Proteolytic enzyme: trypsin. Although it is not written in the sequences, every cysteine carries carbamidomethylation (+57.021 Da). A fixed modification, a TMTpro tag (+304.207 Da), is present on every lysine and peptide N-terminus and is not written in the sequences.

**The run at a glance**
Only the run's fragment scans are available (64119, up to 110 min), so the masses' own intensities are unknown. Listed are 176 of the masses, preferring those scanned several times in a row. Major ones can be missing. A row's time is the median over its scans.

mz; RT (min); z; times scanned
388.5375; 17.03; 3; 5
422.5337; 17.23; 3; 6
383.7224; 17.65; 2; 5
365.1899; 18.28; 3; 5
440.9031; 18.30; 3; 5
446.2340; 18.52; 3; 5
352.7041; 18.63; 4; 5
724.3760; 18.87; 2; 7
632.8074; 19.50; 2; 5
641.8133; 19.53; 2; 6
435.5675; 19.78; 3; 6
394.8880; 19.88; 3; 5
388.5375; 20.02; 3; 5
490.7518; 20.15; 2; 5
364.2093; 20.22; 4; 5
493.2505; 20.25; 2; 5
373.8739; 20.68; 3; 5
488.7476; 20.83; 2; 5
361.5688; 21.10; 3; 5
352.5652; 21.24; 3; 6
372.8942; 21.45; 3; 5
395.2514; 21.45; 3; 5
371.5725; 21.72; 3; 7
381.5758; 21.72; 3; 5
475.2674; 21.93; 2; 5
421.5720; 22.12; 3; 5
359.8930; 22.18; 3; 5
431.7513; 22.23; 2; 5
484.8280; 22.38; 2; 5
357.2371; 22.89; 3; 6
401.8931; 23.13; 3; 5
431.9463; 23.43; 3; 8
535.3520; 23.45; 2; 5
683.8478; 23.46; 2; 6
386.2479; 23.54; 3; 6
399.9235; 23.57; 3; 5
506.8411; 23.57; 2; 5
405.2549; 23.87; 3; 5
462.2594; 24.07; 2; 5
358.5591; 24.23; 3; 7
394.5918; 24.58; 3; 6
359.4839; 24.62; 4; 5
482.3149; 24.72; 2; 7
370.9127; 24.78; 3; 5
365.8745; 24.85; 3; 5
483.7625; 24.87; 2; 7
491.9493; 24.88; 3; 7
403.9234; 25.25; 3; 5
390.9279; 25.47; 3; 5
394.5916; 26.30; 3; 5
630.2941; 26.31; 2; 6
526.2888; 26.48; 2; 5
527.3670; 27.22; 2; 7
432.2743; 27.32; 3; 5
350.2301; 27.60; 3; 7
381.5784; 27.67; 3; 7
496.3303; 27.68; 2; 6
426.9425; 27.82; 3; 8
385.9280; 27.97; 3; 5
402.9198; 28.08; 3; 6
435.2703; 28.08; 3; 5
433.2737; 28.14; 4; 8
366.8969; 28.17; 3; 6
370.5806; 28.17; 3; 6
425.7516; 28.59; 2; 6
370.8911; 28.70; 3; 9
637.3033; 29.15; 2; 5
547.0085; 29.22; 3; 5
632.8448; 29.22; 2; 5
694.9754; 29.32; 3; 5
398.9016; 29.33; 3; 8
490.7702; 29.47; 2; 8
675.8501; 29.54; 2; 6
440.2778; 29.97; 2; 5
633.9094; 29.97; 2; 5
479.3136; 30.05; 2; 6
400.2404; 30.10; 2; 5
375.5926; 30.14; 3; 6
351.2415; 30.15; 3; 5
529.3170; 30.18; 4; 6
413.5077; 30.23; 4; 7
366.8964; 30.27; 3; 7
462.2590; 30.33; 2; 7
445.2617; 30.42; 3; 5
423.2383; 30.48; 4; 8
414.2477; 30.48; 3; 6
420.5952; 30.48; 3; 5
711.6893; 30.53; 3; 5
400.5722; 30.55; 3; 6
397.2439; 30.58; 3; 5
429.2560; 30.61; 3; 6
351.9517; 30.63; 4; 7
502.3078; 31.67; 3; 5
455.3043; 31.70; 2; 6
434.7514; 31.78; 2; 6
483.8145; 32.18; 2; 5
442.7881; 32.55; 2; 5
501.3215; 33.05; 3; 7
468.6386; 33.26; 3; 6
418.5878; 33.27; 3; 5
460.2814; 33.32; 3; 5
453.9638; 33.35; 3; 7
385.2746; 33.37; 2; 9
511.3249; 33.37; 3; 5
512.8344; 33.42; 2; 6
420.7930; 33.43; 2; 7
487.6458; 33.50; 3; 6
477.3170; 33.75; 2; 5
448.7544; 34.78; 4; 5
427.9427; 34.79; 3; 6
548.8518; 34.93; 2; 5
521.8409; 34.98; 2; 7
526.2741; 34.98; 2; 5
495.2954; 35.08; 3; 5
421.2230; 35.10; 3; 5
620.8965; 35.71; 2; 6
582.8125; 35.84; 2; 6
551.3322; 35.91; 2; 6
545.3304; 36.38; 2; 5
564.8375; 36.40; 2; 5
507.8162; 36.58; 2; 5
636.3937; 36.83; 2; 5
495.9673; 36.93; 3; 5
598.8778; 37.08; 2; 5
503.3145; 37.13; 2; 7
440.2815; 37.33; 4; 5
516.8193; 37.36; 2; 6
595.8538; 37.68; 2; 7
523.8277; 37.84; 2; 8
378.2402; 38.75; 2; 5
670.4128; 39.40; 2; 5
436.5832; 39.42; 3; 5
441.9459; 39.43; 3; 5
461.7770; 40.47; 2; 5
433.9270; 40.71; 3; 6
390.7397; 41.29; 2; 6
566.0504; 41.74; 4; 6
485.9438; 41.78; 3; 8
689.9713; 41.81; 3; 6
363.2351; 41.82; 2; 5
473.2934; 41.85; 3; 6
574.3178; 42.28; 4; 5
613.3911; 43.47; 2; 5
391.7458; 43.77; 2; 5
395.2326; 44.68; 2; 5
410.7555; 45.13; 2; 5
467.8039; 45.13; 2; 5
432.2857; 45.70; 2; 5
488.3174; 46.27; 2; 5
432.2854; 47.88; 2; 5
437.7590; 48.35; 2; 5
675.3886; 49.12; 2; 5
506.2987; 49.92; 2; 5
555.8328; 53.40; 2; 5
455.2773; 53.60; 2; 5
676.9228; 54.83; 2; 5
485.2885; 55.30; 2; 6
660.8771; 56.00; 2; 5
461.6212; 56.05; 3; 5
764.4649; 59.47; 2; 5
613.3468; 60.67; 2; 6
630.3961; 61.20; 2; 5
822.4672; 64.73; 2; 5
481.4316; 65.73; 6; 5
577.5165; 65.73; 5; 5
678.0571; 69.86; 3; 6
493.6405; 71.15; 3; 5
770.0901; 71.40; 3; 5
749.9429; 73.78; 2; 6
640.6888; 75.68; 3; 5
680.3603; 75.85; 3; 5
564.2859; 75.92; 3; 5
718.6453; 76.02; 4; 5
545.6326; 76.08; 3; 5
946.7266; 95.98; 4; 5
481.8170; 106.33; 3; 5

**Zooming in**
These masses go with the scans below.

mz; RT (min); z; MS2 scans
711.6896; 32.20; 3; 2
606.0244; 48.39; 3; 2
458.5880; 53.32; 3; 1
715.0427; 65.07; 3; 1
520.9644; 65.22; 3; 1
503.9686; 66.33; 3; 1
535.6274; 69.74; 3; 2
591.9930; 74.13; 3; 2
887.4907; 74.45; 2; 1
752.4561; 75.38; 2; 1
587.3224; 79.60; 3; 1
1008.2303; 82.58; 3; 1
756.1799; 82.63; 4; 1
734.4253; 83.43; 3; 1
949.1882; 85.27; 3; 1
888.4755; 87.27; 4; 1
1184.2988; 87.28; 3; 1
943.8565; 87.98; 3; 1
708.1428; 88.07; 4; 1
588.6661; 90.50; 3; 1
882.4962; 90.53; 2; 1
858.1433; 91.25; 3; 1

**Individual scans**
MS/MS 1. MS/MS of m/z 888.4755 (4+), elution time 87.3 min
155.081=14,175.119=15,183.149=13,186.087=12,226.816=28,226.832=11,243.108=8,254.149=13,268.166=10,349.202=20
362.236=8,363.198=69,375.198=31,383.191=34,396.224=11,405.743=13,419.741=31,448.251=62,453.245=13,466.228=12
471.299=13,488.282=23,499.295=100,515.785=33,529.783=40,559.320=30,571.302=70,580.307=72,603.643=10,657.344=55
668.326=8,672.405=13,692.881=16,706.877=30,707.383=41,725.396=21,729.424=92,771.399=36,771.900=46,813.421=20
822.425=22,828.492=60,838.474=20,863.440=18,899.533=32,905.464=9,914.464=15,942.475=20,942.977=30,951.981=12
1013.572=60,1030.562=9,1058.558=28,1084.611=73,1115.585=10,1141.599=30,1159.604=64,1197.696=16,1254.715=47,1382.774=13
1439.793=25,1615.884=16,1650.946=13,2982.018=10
Best hit: GHPEIGYTPGVETTTGPLGQGLANAVGLAIAER (confidence 99%)
Assignments:
ion	m/z
internal PG	155.08
y1	175.12
internal GQ	186.09
internal GQG	243.11
internal PGV	254.15
internal GPL	268.17
b1	362.24
b4++	363.20
y3	375.20
internal PGVE	383.19
internal PLGQ	396.22
y8-H2O++	405.74
b5++	419.74
b6++	448.25
internal PLGQG	453.25
a2	471.30
y4	488.28
b2	499.30
b7++	529.78
y5	559.32
b8-H2O++	571.30
b8++	580.31
b10++	657.34
y6	672.41
b11++	706.88
b4-H2O	707.38
b4	725.40
y7	729.42
b12++	771.40
b12++ isotope	771.90
y8	828.49
b5	838.47
b14-H2O++	863.44
y9	899.53
b16-H2O++	942.48
b16-H2O++ isotope	942.98
y10	1013.57
a7	1030.56
b7	1058.56
y11	1084.61
b8-H2O	1141.60
b8	1159.60
y12	1197.70
y13	1254.72
y14	1382.77
y15	1439.79

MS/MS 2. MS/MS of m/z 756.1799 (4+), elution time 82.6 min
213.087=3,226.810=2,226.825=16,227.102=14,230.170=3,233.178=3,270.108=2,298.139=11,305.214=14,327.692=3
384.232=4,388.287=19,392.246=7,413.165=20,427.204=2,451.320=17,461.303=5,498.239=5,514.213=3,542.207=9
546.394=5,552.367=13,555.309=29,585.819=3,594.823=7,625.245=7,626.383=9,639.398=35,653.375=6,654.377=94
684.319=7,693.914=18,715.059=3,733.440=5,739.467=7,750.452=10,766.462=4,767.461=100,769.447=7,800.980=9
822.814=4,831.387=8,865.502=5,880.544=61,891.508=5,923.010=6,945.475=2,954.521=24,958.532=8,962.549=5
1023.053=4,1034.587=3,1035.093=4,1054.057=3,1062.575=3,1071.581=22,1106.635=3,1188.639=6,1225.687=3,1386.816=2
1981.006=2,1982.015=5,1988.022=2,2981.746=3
Best hit: SYVILPEADETLKWESTK (confidence 99%)
Assignments:
ion	m/z
internal PE	227.10
internal PEA	298.14
cleaved tag	305.21
b1	392.25
internal PEAD	413.17
y1	451.32
internal PEADE	542.21
internal LK	546.39
y2	552.37
b2	555.31
a3	626.38
y3	639.40
b3	654.38
y6++	693.91
a4	739.47
y7++	750.45
b4	767.46
y8++	800.98
y9++	865.50
b5	880.54
y10++	923.01
y5	954.52
y11++	958.53
y12++	1023.05
b13++	1034.59
b13++ isotope	1035.09
y13-H2O++	1062.58
y13++	1071.58
b7	1106.64
y16-NH3++	1225.69
y6	1386.82

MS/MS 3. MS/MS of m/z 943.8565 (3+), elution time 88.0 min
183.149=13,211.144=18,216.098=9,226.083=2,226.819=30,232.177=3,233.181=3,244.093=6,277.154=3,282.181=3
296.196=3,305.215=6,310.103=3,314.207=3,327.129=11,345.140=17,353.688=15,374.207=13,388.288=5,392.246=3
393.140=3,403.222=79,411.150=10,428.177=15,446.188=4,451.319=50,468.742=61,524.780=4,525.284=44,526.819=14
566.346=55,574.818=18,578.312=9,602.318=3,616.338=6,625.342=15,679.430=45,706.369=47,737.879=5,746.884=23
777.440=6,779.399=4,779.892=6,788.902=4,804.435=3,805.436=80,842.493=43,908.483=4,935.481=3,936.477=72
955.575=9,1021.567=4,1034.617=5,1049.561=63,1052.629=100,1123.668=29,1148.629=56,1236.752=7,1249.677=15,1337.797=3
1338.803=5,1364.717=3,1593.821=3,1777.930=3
Best hit: SGEQVMLVTNETLAPLYLDK (confidence 99%)
Assignments:
ion	m/z
internal PL-CO	183.15
internal PL	211.14
internal TN	216.10
internal NE-H2O	226.08
internal NE	244.09
internal LY	277.15
internal LAP	282.18
internal LVT-H2O	296.20
cleaved tag	305.22
internal LVT	314.21
internal TNE-H2O	327.13
internal TNE	345.14
internal PLY	374.21
b1	392.25
internal TNET	446.19
y1	451.32
y6++	526.82
y2	566.35
b3	578.31
internal PLYLD	602.32
y3	679.43
b4	706.37
a5	777.44
b5	805.44
y4	842.49
a6	908.48
b6	936.48
y5	955.58
a7	1021.57
y6-H2O	1034.62
b7	1049.56
y6	1052.63
y7	1123.67
b8	1148.63
y8	1236.75
b9	1249.68
y9	1337.80
b12	1593.82
b14	1777.93

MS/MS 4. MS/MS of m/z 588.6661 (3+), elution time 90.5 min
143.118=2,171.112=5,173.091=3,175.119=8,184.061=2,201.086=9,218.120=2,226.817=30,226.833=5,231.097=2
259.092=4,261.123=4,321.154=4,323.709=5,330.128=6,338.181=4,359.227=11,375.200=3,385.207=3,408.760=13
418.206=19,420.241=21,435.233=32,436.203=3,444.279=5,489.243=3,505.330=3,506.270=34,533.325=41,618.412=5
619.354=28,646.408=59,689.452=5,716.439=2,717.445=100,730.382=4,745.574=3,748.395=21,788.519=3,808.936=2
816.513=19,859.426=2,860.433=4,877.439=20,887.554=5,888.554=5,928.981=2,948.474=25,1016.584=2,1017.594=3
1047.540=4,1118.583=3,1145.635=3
Best hit: DLLAVAEELAPYR (confidence 99%)
Assignments:
ion	m/z
internal AV-CO	143.12
internal AV	171.11
internal AE-CO	173.09
y1	175.12
internal AE	201.09
y3++	218.12
internal EE-CO	231.10
internal EE	259.09
internal PY	261.12
y2-NH3	321.15
internal AEE	330.13
y2	338.18
y3-NH3	418.21
b1	420.24
y3	435.23
y4-NH3	489.24
a2	505.33
y4	506.27
b2	533.33
a3	618.41
y5	619.35
b3	646.41
a4	689.45
b4	717.45
y6-H2O	730.38
y6	748.40
a5	788.52
b5	816.51
y7-H2O	859.43
y7	877.44
b6	887.55
b6 isotope	888.55
y8	948.47
b7	1016.58
y9	1047.54
y10	1118.58
b8	1145.64

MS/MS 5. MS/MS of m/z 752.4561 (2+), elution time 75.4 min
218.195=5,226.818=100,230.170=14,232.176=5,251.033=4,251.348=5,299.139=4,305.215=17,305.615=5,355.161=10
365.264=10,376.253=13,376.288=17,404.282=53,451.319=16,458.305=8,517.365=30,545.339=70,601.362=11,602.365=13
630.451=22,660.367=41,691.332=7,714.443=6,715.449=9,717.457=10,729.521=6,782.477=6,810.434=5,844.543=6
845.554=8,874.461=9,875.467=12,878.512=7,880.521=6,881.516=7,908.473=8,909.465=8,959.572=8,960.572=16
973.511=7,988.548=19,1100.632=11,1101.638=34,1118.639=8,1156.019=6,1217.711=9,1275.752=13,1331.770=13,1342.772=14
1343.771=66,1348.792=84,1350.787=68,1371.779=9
Best hit: VLIVDDSAVIR (confidence 99%)
Assignments:
ion	m/z
cleaved tag	305.22
a1	376.29
b1	404.28
y4	458.31
b2	517.37
y5	545.34
b3	630.45
y6	660.37
b4	729.52
b5	844.54
y8	874.46
b6	959.57
y10	1100.63

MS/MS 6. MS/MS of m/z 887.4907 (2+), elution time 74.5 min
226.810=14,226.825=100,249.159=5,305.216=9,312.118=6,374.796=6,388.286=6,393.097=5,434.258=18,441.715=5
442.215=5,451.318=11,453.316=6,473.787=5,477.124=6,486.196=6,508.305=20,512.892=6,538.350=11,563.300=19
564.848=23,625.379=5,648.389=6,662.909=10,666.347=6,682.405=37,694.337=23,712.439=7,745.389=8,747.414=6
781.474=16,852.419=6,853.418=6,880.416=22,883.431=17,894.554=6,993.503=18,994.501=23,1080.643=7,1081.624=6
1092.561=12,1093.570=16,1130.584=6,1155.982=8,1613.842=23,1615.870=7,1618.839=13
Best hit: EEMWLVGSSK (confidence 99%)
Assignments:
ion	m/z
cleaved tag	305.22
b1	434.26
y1	451.32
y2	538.35
b2	563.30
y3	625.38
a3	666.35
y4	682.41
b3	694.34
y5	781.47
a4	852.42
b4	880.42
y6	894.55
b5	993.50
y7	1080.64
b6	1092.56
b6 isotope	1093.57

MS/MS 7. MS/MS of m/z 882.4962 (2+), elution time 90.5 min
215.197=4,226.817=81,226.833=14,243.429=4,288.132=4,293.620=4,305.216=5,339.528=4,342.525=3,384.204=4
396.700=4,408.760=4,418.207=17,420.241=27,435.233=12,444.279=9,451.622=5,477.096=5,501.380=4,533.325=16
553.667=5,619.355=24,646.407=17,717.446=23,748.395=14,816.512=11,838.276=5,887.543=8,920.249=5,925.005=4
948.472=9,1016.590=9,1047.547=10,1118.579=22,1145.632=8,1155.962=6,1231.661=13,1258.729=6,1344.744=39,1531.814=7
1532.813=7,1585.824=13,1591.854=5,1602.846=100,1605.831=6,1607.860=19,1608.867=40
Same neutral mass as scan 4, at another charge and at about the same time. Shared peaks include scan 4's b7, b8, y3, y5, y6, y8, y9 and y10.
Best hit: DLLAVAEELAPYR (confidence 99%)
Assignments:
ion	m/z
cleaved tag	305.22
y3-NH3	418.21
b1	420.24
y3	435.23
b2	533.33
y5	619.36
b3	646.41
b4	717.45
y6	748.40
b5	816.51
b6	887.54
y8	948.47
b7	1016.59
y9	1047.55
y10	1118.58
b8	1145.63
y11	1231.66
b9	1258.73
y12	1344.74

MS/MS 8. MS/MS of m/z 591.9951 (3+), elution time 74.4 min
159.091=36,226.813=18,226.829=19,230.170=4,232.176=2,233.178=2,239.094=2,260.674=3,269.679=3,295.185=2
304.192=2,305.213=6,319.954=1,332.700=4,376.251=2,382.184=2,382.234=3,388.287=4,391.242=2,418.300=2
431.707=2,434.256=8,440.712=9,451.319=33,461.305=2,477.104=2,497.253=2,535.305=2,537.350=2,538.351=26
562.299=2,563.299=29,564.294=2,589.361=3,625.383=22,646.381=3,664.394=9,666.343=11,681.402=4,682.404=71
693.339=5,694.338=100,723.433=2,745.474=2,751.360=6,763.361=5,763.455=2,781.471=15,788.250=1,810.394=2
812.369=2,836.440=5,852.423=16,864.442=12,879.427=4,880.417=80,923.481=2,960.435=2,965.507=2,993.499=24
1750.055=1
The same neutral mass as scan 6, at another charge and at about the same time. The peaks in common include scan 6's b3, b4, b5, y1, y2, y3, y4 and y5.
Best hit: EEMWLVGSSK (confidence 99%)
Assignments:
ion	m/z
W immonium	159.09
y2-H2O++	260.67
y2++	269.68
y3-H2O++	304.19
cleaved tag	305.21
y4-H2O++	332.70
y5-H2O++	382.23
y5++	391.24
b1	434.26
y1	451.32
a2	535.31
y2	538.35
b2	563.30
y3	625.38
y4-H2O	664.39
a3	666.34
y4	682.40
b3	694.34
y5-H2O	763.46
y5	781.47
a4	852.42
b4	880.42
a5	965.51
b5	993.50

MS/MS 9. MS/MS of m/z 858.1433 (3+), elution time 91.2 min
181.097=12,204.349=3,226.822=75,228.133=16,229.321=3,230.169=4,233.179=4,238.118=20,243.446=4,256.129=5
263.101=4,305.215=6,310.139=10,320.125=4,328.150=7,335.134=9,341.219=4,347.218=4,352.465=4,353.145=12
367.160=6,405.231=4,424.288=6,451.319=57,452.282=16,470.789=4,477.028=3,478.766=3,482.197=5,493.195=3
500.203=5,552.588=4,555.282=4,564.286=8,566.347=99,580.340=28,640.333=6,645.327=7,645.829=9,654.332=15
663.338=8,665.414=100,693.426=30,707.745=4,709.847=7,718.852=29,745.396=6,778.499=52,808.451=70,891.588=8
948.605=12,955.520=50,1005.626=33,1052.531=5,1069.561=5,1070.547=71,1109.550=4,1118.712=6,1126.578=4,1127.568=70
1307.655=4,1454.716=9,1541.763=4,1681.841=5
Best hit: FQLDFDGPTEIGGLLVDK (confidence 99%)
Assignments:
ion	m/z
internal IGG	228.13
internal GPT-H2O	238.12
internal GPT	256.13
internal DF	263.10
cleaved tag	305.22
internal PTE-H2O	310.14
internal FDG	320.13
internal PTE	328.15
internal IGGL	341.22
a1	424.29
y1	451.32
b1	452.28
y2	566.35
b2	580.34
y3	665.41
b3	693.43
y4	778.50
b4	808.45
y5	891.59
y6	948.61
b5	955.52
y7	1005.63
b6-H2O	1052.53
b6	1070.55
b7-H2O	1109.55
y8	1118.71
b7	1127.57
b9-H2O	1307.66
b10	1454.72
b13	1681.84

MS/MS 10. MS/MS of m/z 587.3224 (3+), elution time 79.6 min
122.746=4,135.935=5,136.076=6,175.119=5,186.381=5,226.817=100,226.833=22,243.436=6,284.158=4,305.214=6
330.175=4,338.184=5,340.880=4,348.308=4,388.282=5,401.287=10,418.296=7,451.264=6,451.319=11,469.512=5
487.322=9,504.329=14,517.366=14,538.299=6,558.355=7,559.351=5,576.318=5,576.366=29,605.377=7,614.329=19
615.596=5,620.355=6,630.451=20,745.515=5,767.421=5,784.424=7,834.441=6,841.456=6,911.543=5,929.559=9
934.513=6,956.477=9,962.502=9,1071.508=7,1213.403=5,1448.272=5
Best hit: LSALDN(deam)GGIYLYR (confidence 90%)
Assignments:
ion	m/z
Y immonium	136.08
y1	175.12
cleaved tag	305.21
y2	338.18
b1	418.30
y3	451.26
b2-H2O	487.32
b3-H2O	558.36
b3	576.37
y4	614.33
y6	784.42
y7	841.46
y8	956.48
y9	1071.51

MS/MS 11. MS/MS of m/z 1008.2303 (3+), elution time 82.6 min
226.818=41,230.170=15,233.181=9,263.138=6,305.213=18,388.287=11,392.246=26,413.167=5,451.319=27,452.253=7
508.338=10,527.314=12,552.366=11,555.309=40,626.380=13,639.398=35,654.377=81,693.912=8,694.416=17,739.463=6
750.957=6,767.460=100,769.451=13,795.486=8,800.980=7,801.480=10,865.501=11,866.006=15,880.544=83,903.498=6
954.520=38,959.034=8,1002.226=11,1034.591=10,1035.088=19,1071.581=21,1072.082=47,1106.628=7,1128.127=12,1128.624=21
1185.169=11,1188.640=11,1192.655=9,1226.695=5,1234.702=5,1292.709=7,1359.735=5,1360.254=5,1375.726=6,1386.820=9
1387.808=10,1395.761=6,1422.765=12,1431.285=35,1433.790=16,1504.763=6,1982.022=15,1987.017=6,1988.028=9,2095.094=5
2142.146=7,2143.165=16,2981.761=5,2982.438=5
Best hit: SYVILPEADETLKWESTK via the M+1 peak (confidence 90%)
Assignments:
ion	m/z
internal YV	263.14
cleaved tag	305.21
b1	392.25
internal PEAD	413.17
y1	451.32
a2	527.31
y2	552.37
b2	555.31
a3	626.38
y3	639.40
b3	654.38
y6++	693.91
y6++ isotope	694.42
a4	739.46
b4	767.46
y8++	800.98
y8++ isotope	801.48
y9++	865.50
y9++ isotope	866.01
b5	880.54
y5	954.52
precursor-NH3+++	1002.23
b13++	1034.59
b13++ isotope	1035.09
y13++	1071.58
y13++ isotope	1072.08
y14++	1128.13
y14++ isotope	1128.62
b9	1292.71
y6	1386.82
y13	2142.15
y13 isotope	2143.17

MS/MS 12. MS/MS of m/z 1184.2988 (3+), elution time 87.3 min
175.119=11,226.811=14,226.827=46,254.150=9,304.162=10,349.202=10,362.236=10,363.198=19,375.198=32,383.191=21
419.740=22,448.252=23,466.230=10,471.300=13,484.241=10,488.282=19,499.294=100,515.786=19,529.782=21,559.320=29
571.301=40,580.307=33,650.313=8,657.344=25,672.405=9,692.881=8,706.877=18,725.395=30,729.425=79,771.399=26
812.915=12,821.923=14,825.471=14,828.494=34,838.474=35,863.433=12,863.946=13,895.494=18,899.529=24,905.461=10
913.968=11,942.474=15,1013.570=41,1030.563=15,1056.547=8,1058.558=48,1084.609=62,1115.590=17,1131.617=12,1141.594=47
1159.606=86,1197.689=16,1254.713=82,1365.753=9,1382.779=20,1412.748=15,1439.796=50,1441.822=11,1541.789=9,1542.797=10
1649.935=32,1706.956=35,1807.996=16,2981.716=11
The same neutral mass as scan 1, at another charge and at about the same time. Shared peaks include that scan's y8, y9, y10, y11, y12, y13, y14 and y15.
Best hit: GHPEIGYTPGVETTTGPLGQGLANAVGLAIAER (confidence 99%)
Assignments:
ion	m/z
y1	175.12
internal PGV	254.15
y2	304.16
b1	362.24
b4++	363.20
y3	375.20
internal PGVE	383.19
b5++	419.74
b6++	448.25
a2	471.30
internal PGVET	484.24
y4	488.28
b2	499.29
b7++	529.78
y5	559.32
b8-H2O++	571.30
b8++	580.31
b10++	657.34
y6	672.41
b11++	706.88
b4	725.40
y7	729.43
b12++	771.40
b13-H2O++	812.92
b13++	821.92
y17++	825.47
y8	828.49
b5	838.47
b14-H2O++	863.43
b6	895.49
y9	899.53
b15-H2O++	913.97
b16-H2O++	942.47
y10	1013.57
a7	1030.56
b18++	1056.55
b7	1058.56
y11	1084.61
a8	1131.62
b8-H2O	1141.59
b8	1159.61
y12	1197.69
y13	1254.71
y14-NH3	1365.75
y14	1382.78
b11	1412.75
y15	1439.80
b12	1541.79
b12 isotope	1542.80
y17	1649.94
y18	1706.96
y19	1808.00

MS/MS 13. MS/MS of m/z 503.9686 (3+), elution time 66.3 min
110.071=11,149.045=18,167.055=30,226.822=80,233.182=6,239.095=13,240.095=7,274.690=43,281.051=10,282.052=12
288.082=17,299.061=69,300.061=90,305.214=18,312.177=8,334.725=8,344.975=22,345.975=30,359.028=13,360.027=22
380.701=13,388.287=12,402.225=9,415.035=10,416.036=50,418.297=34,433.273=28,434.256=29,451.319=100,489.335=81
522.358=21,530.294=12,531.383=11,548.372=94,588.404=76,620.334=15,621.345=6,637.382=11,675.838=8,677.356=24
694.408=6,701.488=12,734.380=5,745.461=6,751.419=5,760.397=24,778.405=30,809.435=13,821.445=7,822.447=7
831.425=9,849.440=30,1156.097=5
Best hit: EWGTALPK (confidence 99%)
Assignments:
ion	m/z
y2++	274.69
cleaved tag	305.21
b1	434.26
y1	451.32
y2	548.37
b2	620.33
b3	677.36
b4-H2O	760.40
b4	778.41
a5	821.45
b5-H2O	831.43
b5	849.44

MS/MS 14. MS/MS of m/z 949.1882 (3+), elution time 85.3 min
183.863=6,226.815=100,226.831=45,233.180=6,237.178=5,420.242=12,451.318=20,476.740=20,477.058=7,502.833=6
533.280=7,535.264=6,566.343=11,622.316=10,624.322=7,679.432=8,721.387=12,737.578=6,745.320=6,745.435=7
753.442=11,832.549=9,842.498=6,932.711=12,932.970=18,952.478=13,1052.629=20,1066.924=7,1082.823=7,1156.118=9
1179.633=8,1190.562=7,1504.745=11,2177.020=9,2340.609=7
Compared with scan 3, the neutral mass is about 16.00 Da heavier. Shared peaks include scan 3's y1, y2, y3, y4 and y6. Shifted by that mass: that scan's b6 to 952.48.
Best hit: SGEQVM(ox)LVTNETLAPLYLDK (confidence 90%)
Assignments:
ion	m/z
y1	451.32
y2	566.34
y3	679.43
y4	842.50
b6	952.48
y6	1052.63

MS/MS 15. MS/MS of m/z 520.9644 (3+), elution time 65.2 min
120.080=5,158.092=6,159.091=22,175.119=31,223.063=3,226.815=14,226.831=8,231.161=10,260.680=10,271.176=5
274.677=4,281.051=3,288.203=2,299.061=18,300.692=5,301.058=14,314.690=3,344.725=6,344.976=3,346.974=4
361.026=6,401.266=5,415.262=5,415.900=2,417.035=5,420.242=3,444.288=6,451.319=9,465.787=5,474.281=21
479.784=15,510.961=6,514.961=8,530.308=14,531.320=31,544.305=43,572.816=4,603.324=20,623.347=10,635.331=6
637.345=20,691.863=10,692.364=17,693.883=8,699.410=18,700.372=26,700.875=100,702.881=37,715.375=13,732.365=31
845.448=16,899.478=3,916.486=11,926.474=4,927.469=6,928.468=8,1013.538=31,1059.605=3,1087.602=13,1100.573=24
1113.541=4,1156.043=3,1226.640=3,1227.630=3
Best hit: RSPAIEEWLR (confidence 99%)
Assignments:
ion	m/z
y1-NH3	158.09
W immonium	159.09
y1	175.12
b1++	231.16
y2-NH3	271.18
b2++	274.68
y2	288.20
b3-NH3++	314.69
b5++	415.26
y3	474.28
b6++	479.78
precursor-H2O+++	514.96
b2-NH3	531.32
b7++	544.31
y4	603.32
b8++	637.35
b9++	693.88
b4-NH3	699.41
y5	732.37
y6	845.45
y7	916.49
y8	1013.54
a7	1059.61
b7	1087.60
y9	1100.57

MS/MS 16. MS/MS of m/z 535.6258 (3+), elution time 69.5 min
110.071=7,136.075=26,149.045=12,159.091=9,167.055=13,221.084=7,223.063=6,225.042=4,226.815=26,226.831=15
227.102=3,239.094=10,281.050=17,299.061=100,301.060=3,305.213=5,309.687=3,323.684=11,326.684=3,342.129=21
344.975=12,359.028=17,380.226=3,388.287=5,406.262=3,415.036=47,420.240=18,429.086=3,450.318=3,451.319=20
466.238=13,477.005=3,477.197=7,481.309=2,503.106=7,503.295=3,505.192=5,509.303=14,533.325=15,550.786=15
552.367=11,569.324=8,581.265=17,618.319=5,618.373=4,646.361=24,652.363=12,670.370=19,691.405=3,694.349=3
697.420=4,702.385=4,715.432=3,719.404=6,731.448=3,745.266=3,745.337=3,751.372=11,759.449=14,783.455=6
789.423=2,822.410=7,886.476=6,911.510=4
Best hit: TYTIAGLDGFSR (confidence 99%)
Assignments:
ion	m/z
Y immonium	136.08
cleaved tag	305.21
b1	406.26
y4	466.24
b2	569.32
y5	581.27
b3-H2O	652.36
b3	670.37
y6	694.35
y7	751.37
b4	783.46
y8	822.41
b6	911.51

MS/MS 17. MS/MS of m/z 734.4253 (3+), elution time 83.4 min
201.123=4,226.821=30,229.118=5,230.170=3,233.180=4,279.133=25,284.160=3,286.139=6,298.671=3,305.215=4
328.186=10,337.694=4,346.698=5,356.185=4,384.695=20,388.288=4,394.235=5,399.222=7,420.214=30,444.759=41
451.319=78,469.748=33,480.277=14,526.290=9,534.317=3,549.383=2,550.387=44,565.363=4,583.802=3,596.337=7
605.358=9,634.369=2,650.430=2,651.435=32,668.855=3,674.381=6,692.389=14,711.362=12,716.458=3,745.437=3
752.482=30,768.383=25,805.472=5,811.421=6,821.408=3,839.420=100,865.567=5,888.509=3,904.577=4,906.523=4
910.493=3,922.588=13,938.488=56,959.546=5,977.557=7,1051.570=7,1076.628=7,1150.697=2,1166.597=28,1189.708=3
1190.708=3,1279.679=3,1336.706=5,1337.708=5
Best hit: YGADGAVIDIGLTTVK (confidence 99%)
Assignments:
ion	m/z
internal TV	201.12
internal ID	229.12
internal DIG	286.14
cleaved tag	305.22
internal VID	328.19
internal AVID	399.22
y1	451.32
y2	550.39
b3	596.34
y3	651.44
b4	711.36
y4	752.48
b5	768.38
a6	811.42
b6-H2O	821.41
b6	839.42
y5	865.57
y6-H2O	904.58
a7	910.49
y6	922.59
b7	938.49
b8	1051.57
y8	1150.70
b9	1166.60
b10	1279.68
b11	1336.71
b11 isotope	1337.71

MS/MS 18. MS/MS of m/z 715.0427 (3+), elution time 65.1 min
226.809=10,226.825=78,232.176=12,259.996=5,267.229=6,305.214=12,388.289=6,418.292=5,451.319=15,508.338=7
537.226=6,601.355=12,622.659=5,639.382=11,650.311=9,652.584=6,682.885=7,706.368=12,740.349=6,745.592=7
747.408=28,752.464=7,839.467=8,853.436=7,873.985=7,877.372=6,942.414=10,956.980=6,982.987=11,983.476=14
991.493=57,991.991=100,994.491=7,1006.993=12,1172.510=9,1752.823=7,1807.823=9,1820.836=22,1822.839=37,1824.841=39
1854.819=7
Best hit: SFKTEYELACMR (confidence 90%)
Assignments:
ion	m/z
cleaved tag	305.21
y4	537.23
b5++	601.36
y5	650.31
b6++	682.89
b7++	747.41
b9++	839.47
y7	942.41
y9	1172.51

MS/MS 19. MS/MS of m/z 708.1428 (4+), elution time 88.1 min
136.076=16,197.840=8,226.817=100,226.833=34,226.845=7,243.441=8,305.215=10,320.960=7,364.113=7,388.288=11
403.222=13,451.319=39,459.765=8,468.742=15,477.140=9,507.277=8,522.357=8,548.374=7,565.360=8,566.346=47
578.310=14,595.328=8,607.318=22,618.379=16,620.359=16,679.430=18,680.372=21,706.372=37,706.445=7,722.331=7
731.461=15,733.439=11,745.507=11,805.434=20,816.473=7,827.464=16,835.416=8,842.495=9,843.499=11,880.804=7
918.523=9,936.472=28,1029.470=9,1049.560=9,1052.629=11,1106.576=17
Same neutral mass as scan 3, at another charge and at about the same time. Recurring here: scan 3's b5, b6, b7, y1, y2, y3, y4 and y6.
Best hit: SGEQVMLVTNETLAPLYLDK (confidence 99%)
Assignments:
ion	m/z
Y immonium	136.08
cleaved tag	305.22
y1	451.32
y2	566.35
b3	578.31
y3	679.43
b4	706.37
b5	805.43
y4	842.50
b6	936.47
b7	1049.56
y6	1052.63

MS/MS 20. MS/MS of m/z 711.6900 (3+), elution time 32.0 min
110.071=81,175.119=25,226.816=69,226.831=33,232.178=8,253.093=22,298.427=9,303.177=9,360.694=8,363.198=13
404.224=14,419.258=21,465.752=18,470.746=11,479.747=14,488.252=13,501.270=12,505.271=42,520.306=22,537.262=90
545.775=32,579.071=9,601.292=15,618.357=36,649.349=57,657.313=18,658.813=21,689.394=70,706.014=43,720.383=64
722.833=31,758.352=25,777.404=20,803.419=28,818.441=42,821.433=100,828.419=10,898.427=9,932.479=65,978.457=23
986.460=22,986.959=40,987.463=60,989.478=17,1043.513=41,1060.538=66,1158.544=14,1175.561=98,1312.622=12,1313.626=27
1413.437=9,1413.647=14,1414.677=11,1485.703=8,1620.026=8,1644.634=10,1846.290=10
Best hit: NTEATHDQNEALTTGAR (confidence 99%)
Assignments:
ion	m/z
H immonium	110.07
y1	175.12
internal HD	253.09
y3	303.18
y4	404.22
b1	419.26
b6-H2O++	470.75
b6++	479.75
y5-NH3	488.25
y5	505.27
b2	520.31
b7++	537.26
b8++	601.29
y6	618.36
b3	649.35
y7	689.39
precursor-NH3+++	706.01
b4	720.38
b10++	722.83
b11++	758.35
b5-H2O	803.42
y8	818.44
b5	821.43
y9	932.48
y10-NH3	1043.51
y10	1060.54
y11-NH3	1158.54
y11	1175.56
y12	1312.62

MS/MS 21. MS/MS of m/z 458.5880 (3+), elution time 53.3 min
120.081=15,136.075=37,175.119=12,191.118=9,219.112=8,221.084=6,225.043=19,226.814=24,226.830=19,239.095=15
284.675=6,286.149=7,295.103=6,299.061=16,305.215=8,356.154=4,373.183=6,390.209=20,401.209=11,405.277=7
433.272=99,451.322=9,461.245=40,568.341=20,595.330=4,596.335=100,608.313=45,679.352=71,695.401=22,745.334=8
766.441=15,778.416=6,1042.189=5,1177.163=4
Best hit: QYVAFASQR (confidence 99%)
Assignments:
ion	m/z
F immonium	120.08
Y immonium	136.08
y1	175.12
internal AF-CO	191.12
internal AF	219.11
y2-NH3	286.15
cleaved tag	305.22
y3-NH3	373.18
y3	390.21
a1	405.28
b1	433.27
y4	461.25
a2	568.34
b2	596.34
y5	608.31
y6	679.35
b3	695.40
b4	766.44
y7	778.42

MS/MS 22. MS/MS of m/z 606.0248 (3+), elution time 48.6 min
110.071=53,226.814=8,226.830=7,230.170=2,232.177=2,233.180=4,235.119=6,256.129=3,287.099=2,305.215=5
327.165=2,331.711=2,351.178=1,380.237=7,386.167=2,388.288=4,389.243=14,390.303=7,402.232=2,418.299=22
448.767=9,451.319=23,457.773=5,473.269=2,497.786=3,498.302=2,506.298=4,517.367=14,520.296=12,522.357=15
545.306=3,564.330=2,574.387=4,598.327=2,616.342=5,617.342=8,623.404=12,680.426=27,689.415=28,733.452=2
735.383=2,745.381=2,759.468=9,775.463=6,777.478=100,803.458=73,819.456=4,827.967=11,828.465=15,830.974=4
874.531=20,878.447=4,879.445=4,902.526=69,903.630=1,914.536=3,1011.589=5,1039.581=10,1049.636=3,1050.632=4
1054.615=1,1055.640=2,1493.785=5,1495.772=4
Best hit: IVGN(deam)NVHPGTAK (confidence 98%)
Assignments:
ion	m/z
H immonium	110.07
internal HP	235.12
internal PGT	256.13
internal GN(deam)N	287.10
cleaved tag	305.22
internal PGTA	327.17
y4-H2O++	331.71
internal NVH	351.18
y5-H2O++	380.24
internal VGN(deam)N	386.17
y5++	389.24
a1	390.30
b1	418.30
y6-H2O++	448.77
y1	451.32
y6++	457.77
y7-H2O++	498.30
b2	517.37
b7++	520.30
y2	522.36
y8++	564.33
b3	574.39
y3	623.40
y4	680.43
b4	689.42
y5-H2O	759.47
a5	775.46
y5	777.48
b5	803.46
a6	874.53
b6	902.53
y6	914.54
a7	1011.59
b7	1039.58

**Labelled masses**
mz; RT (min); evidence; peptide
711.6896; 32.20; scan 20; NTEATHDQNEALTTGAR
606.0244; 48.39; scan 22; IVGN(deam)NVHPGTAK
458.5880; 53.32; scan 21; QYVAFASQR
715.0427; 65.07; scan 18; SFKTEYELACMR
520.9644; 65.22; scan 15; RSPAIEEWLR
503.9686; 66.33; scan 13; EWGTALPK
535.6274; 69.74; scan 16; TYTIAGLDGFSR
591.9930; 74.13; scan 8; EEMWLVGSSK
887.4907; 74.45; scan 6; EEMWLVGSSK
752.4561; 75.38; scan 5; VLIVDDSAVIR
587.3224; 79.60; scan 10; LSALDN(deam)GGIYLYR
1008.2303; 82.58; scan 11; SYVILPEADETLKWESTK via the M+1 peak
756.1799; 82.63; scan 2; SYVILPEADETLKWESTK
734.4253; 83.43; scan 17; YGADGAVIDIGLTTVK
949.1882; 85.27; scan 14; SGEQVM(ox)LVTNETLAPLYLDK
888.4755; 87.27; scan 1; GHPEIGYTPGVETTTGPLGQGLANAVGLAIAER
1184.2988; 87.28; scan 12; GHPEIGYTPGVETTTGPLGQGLANAVGLAIAER
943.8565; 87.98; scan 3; SGEQVMLVTNETLAPLYLDK
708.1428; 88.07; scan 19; SGEQVMLVTNETLAPLYLDK
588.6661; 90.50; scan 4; DLLAVAEELAPYR
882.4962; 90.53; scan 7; DLLAVAEELAPYR
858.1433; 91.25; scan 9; FQLDFDGPTEIGGLLVDK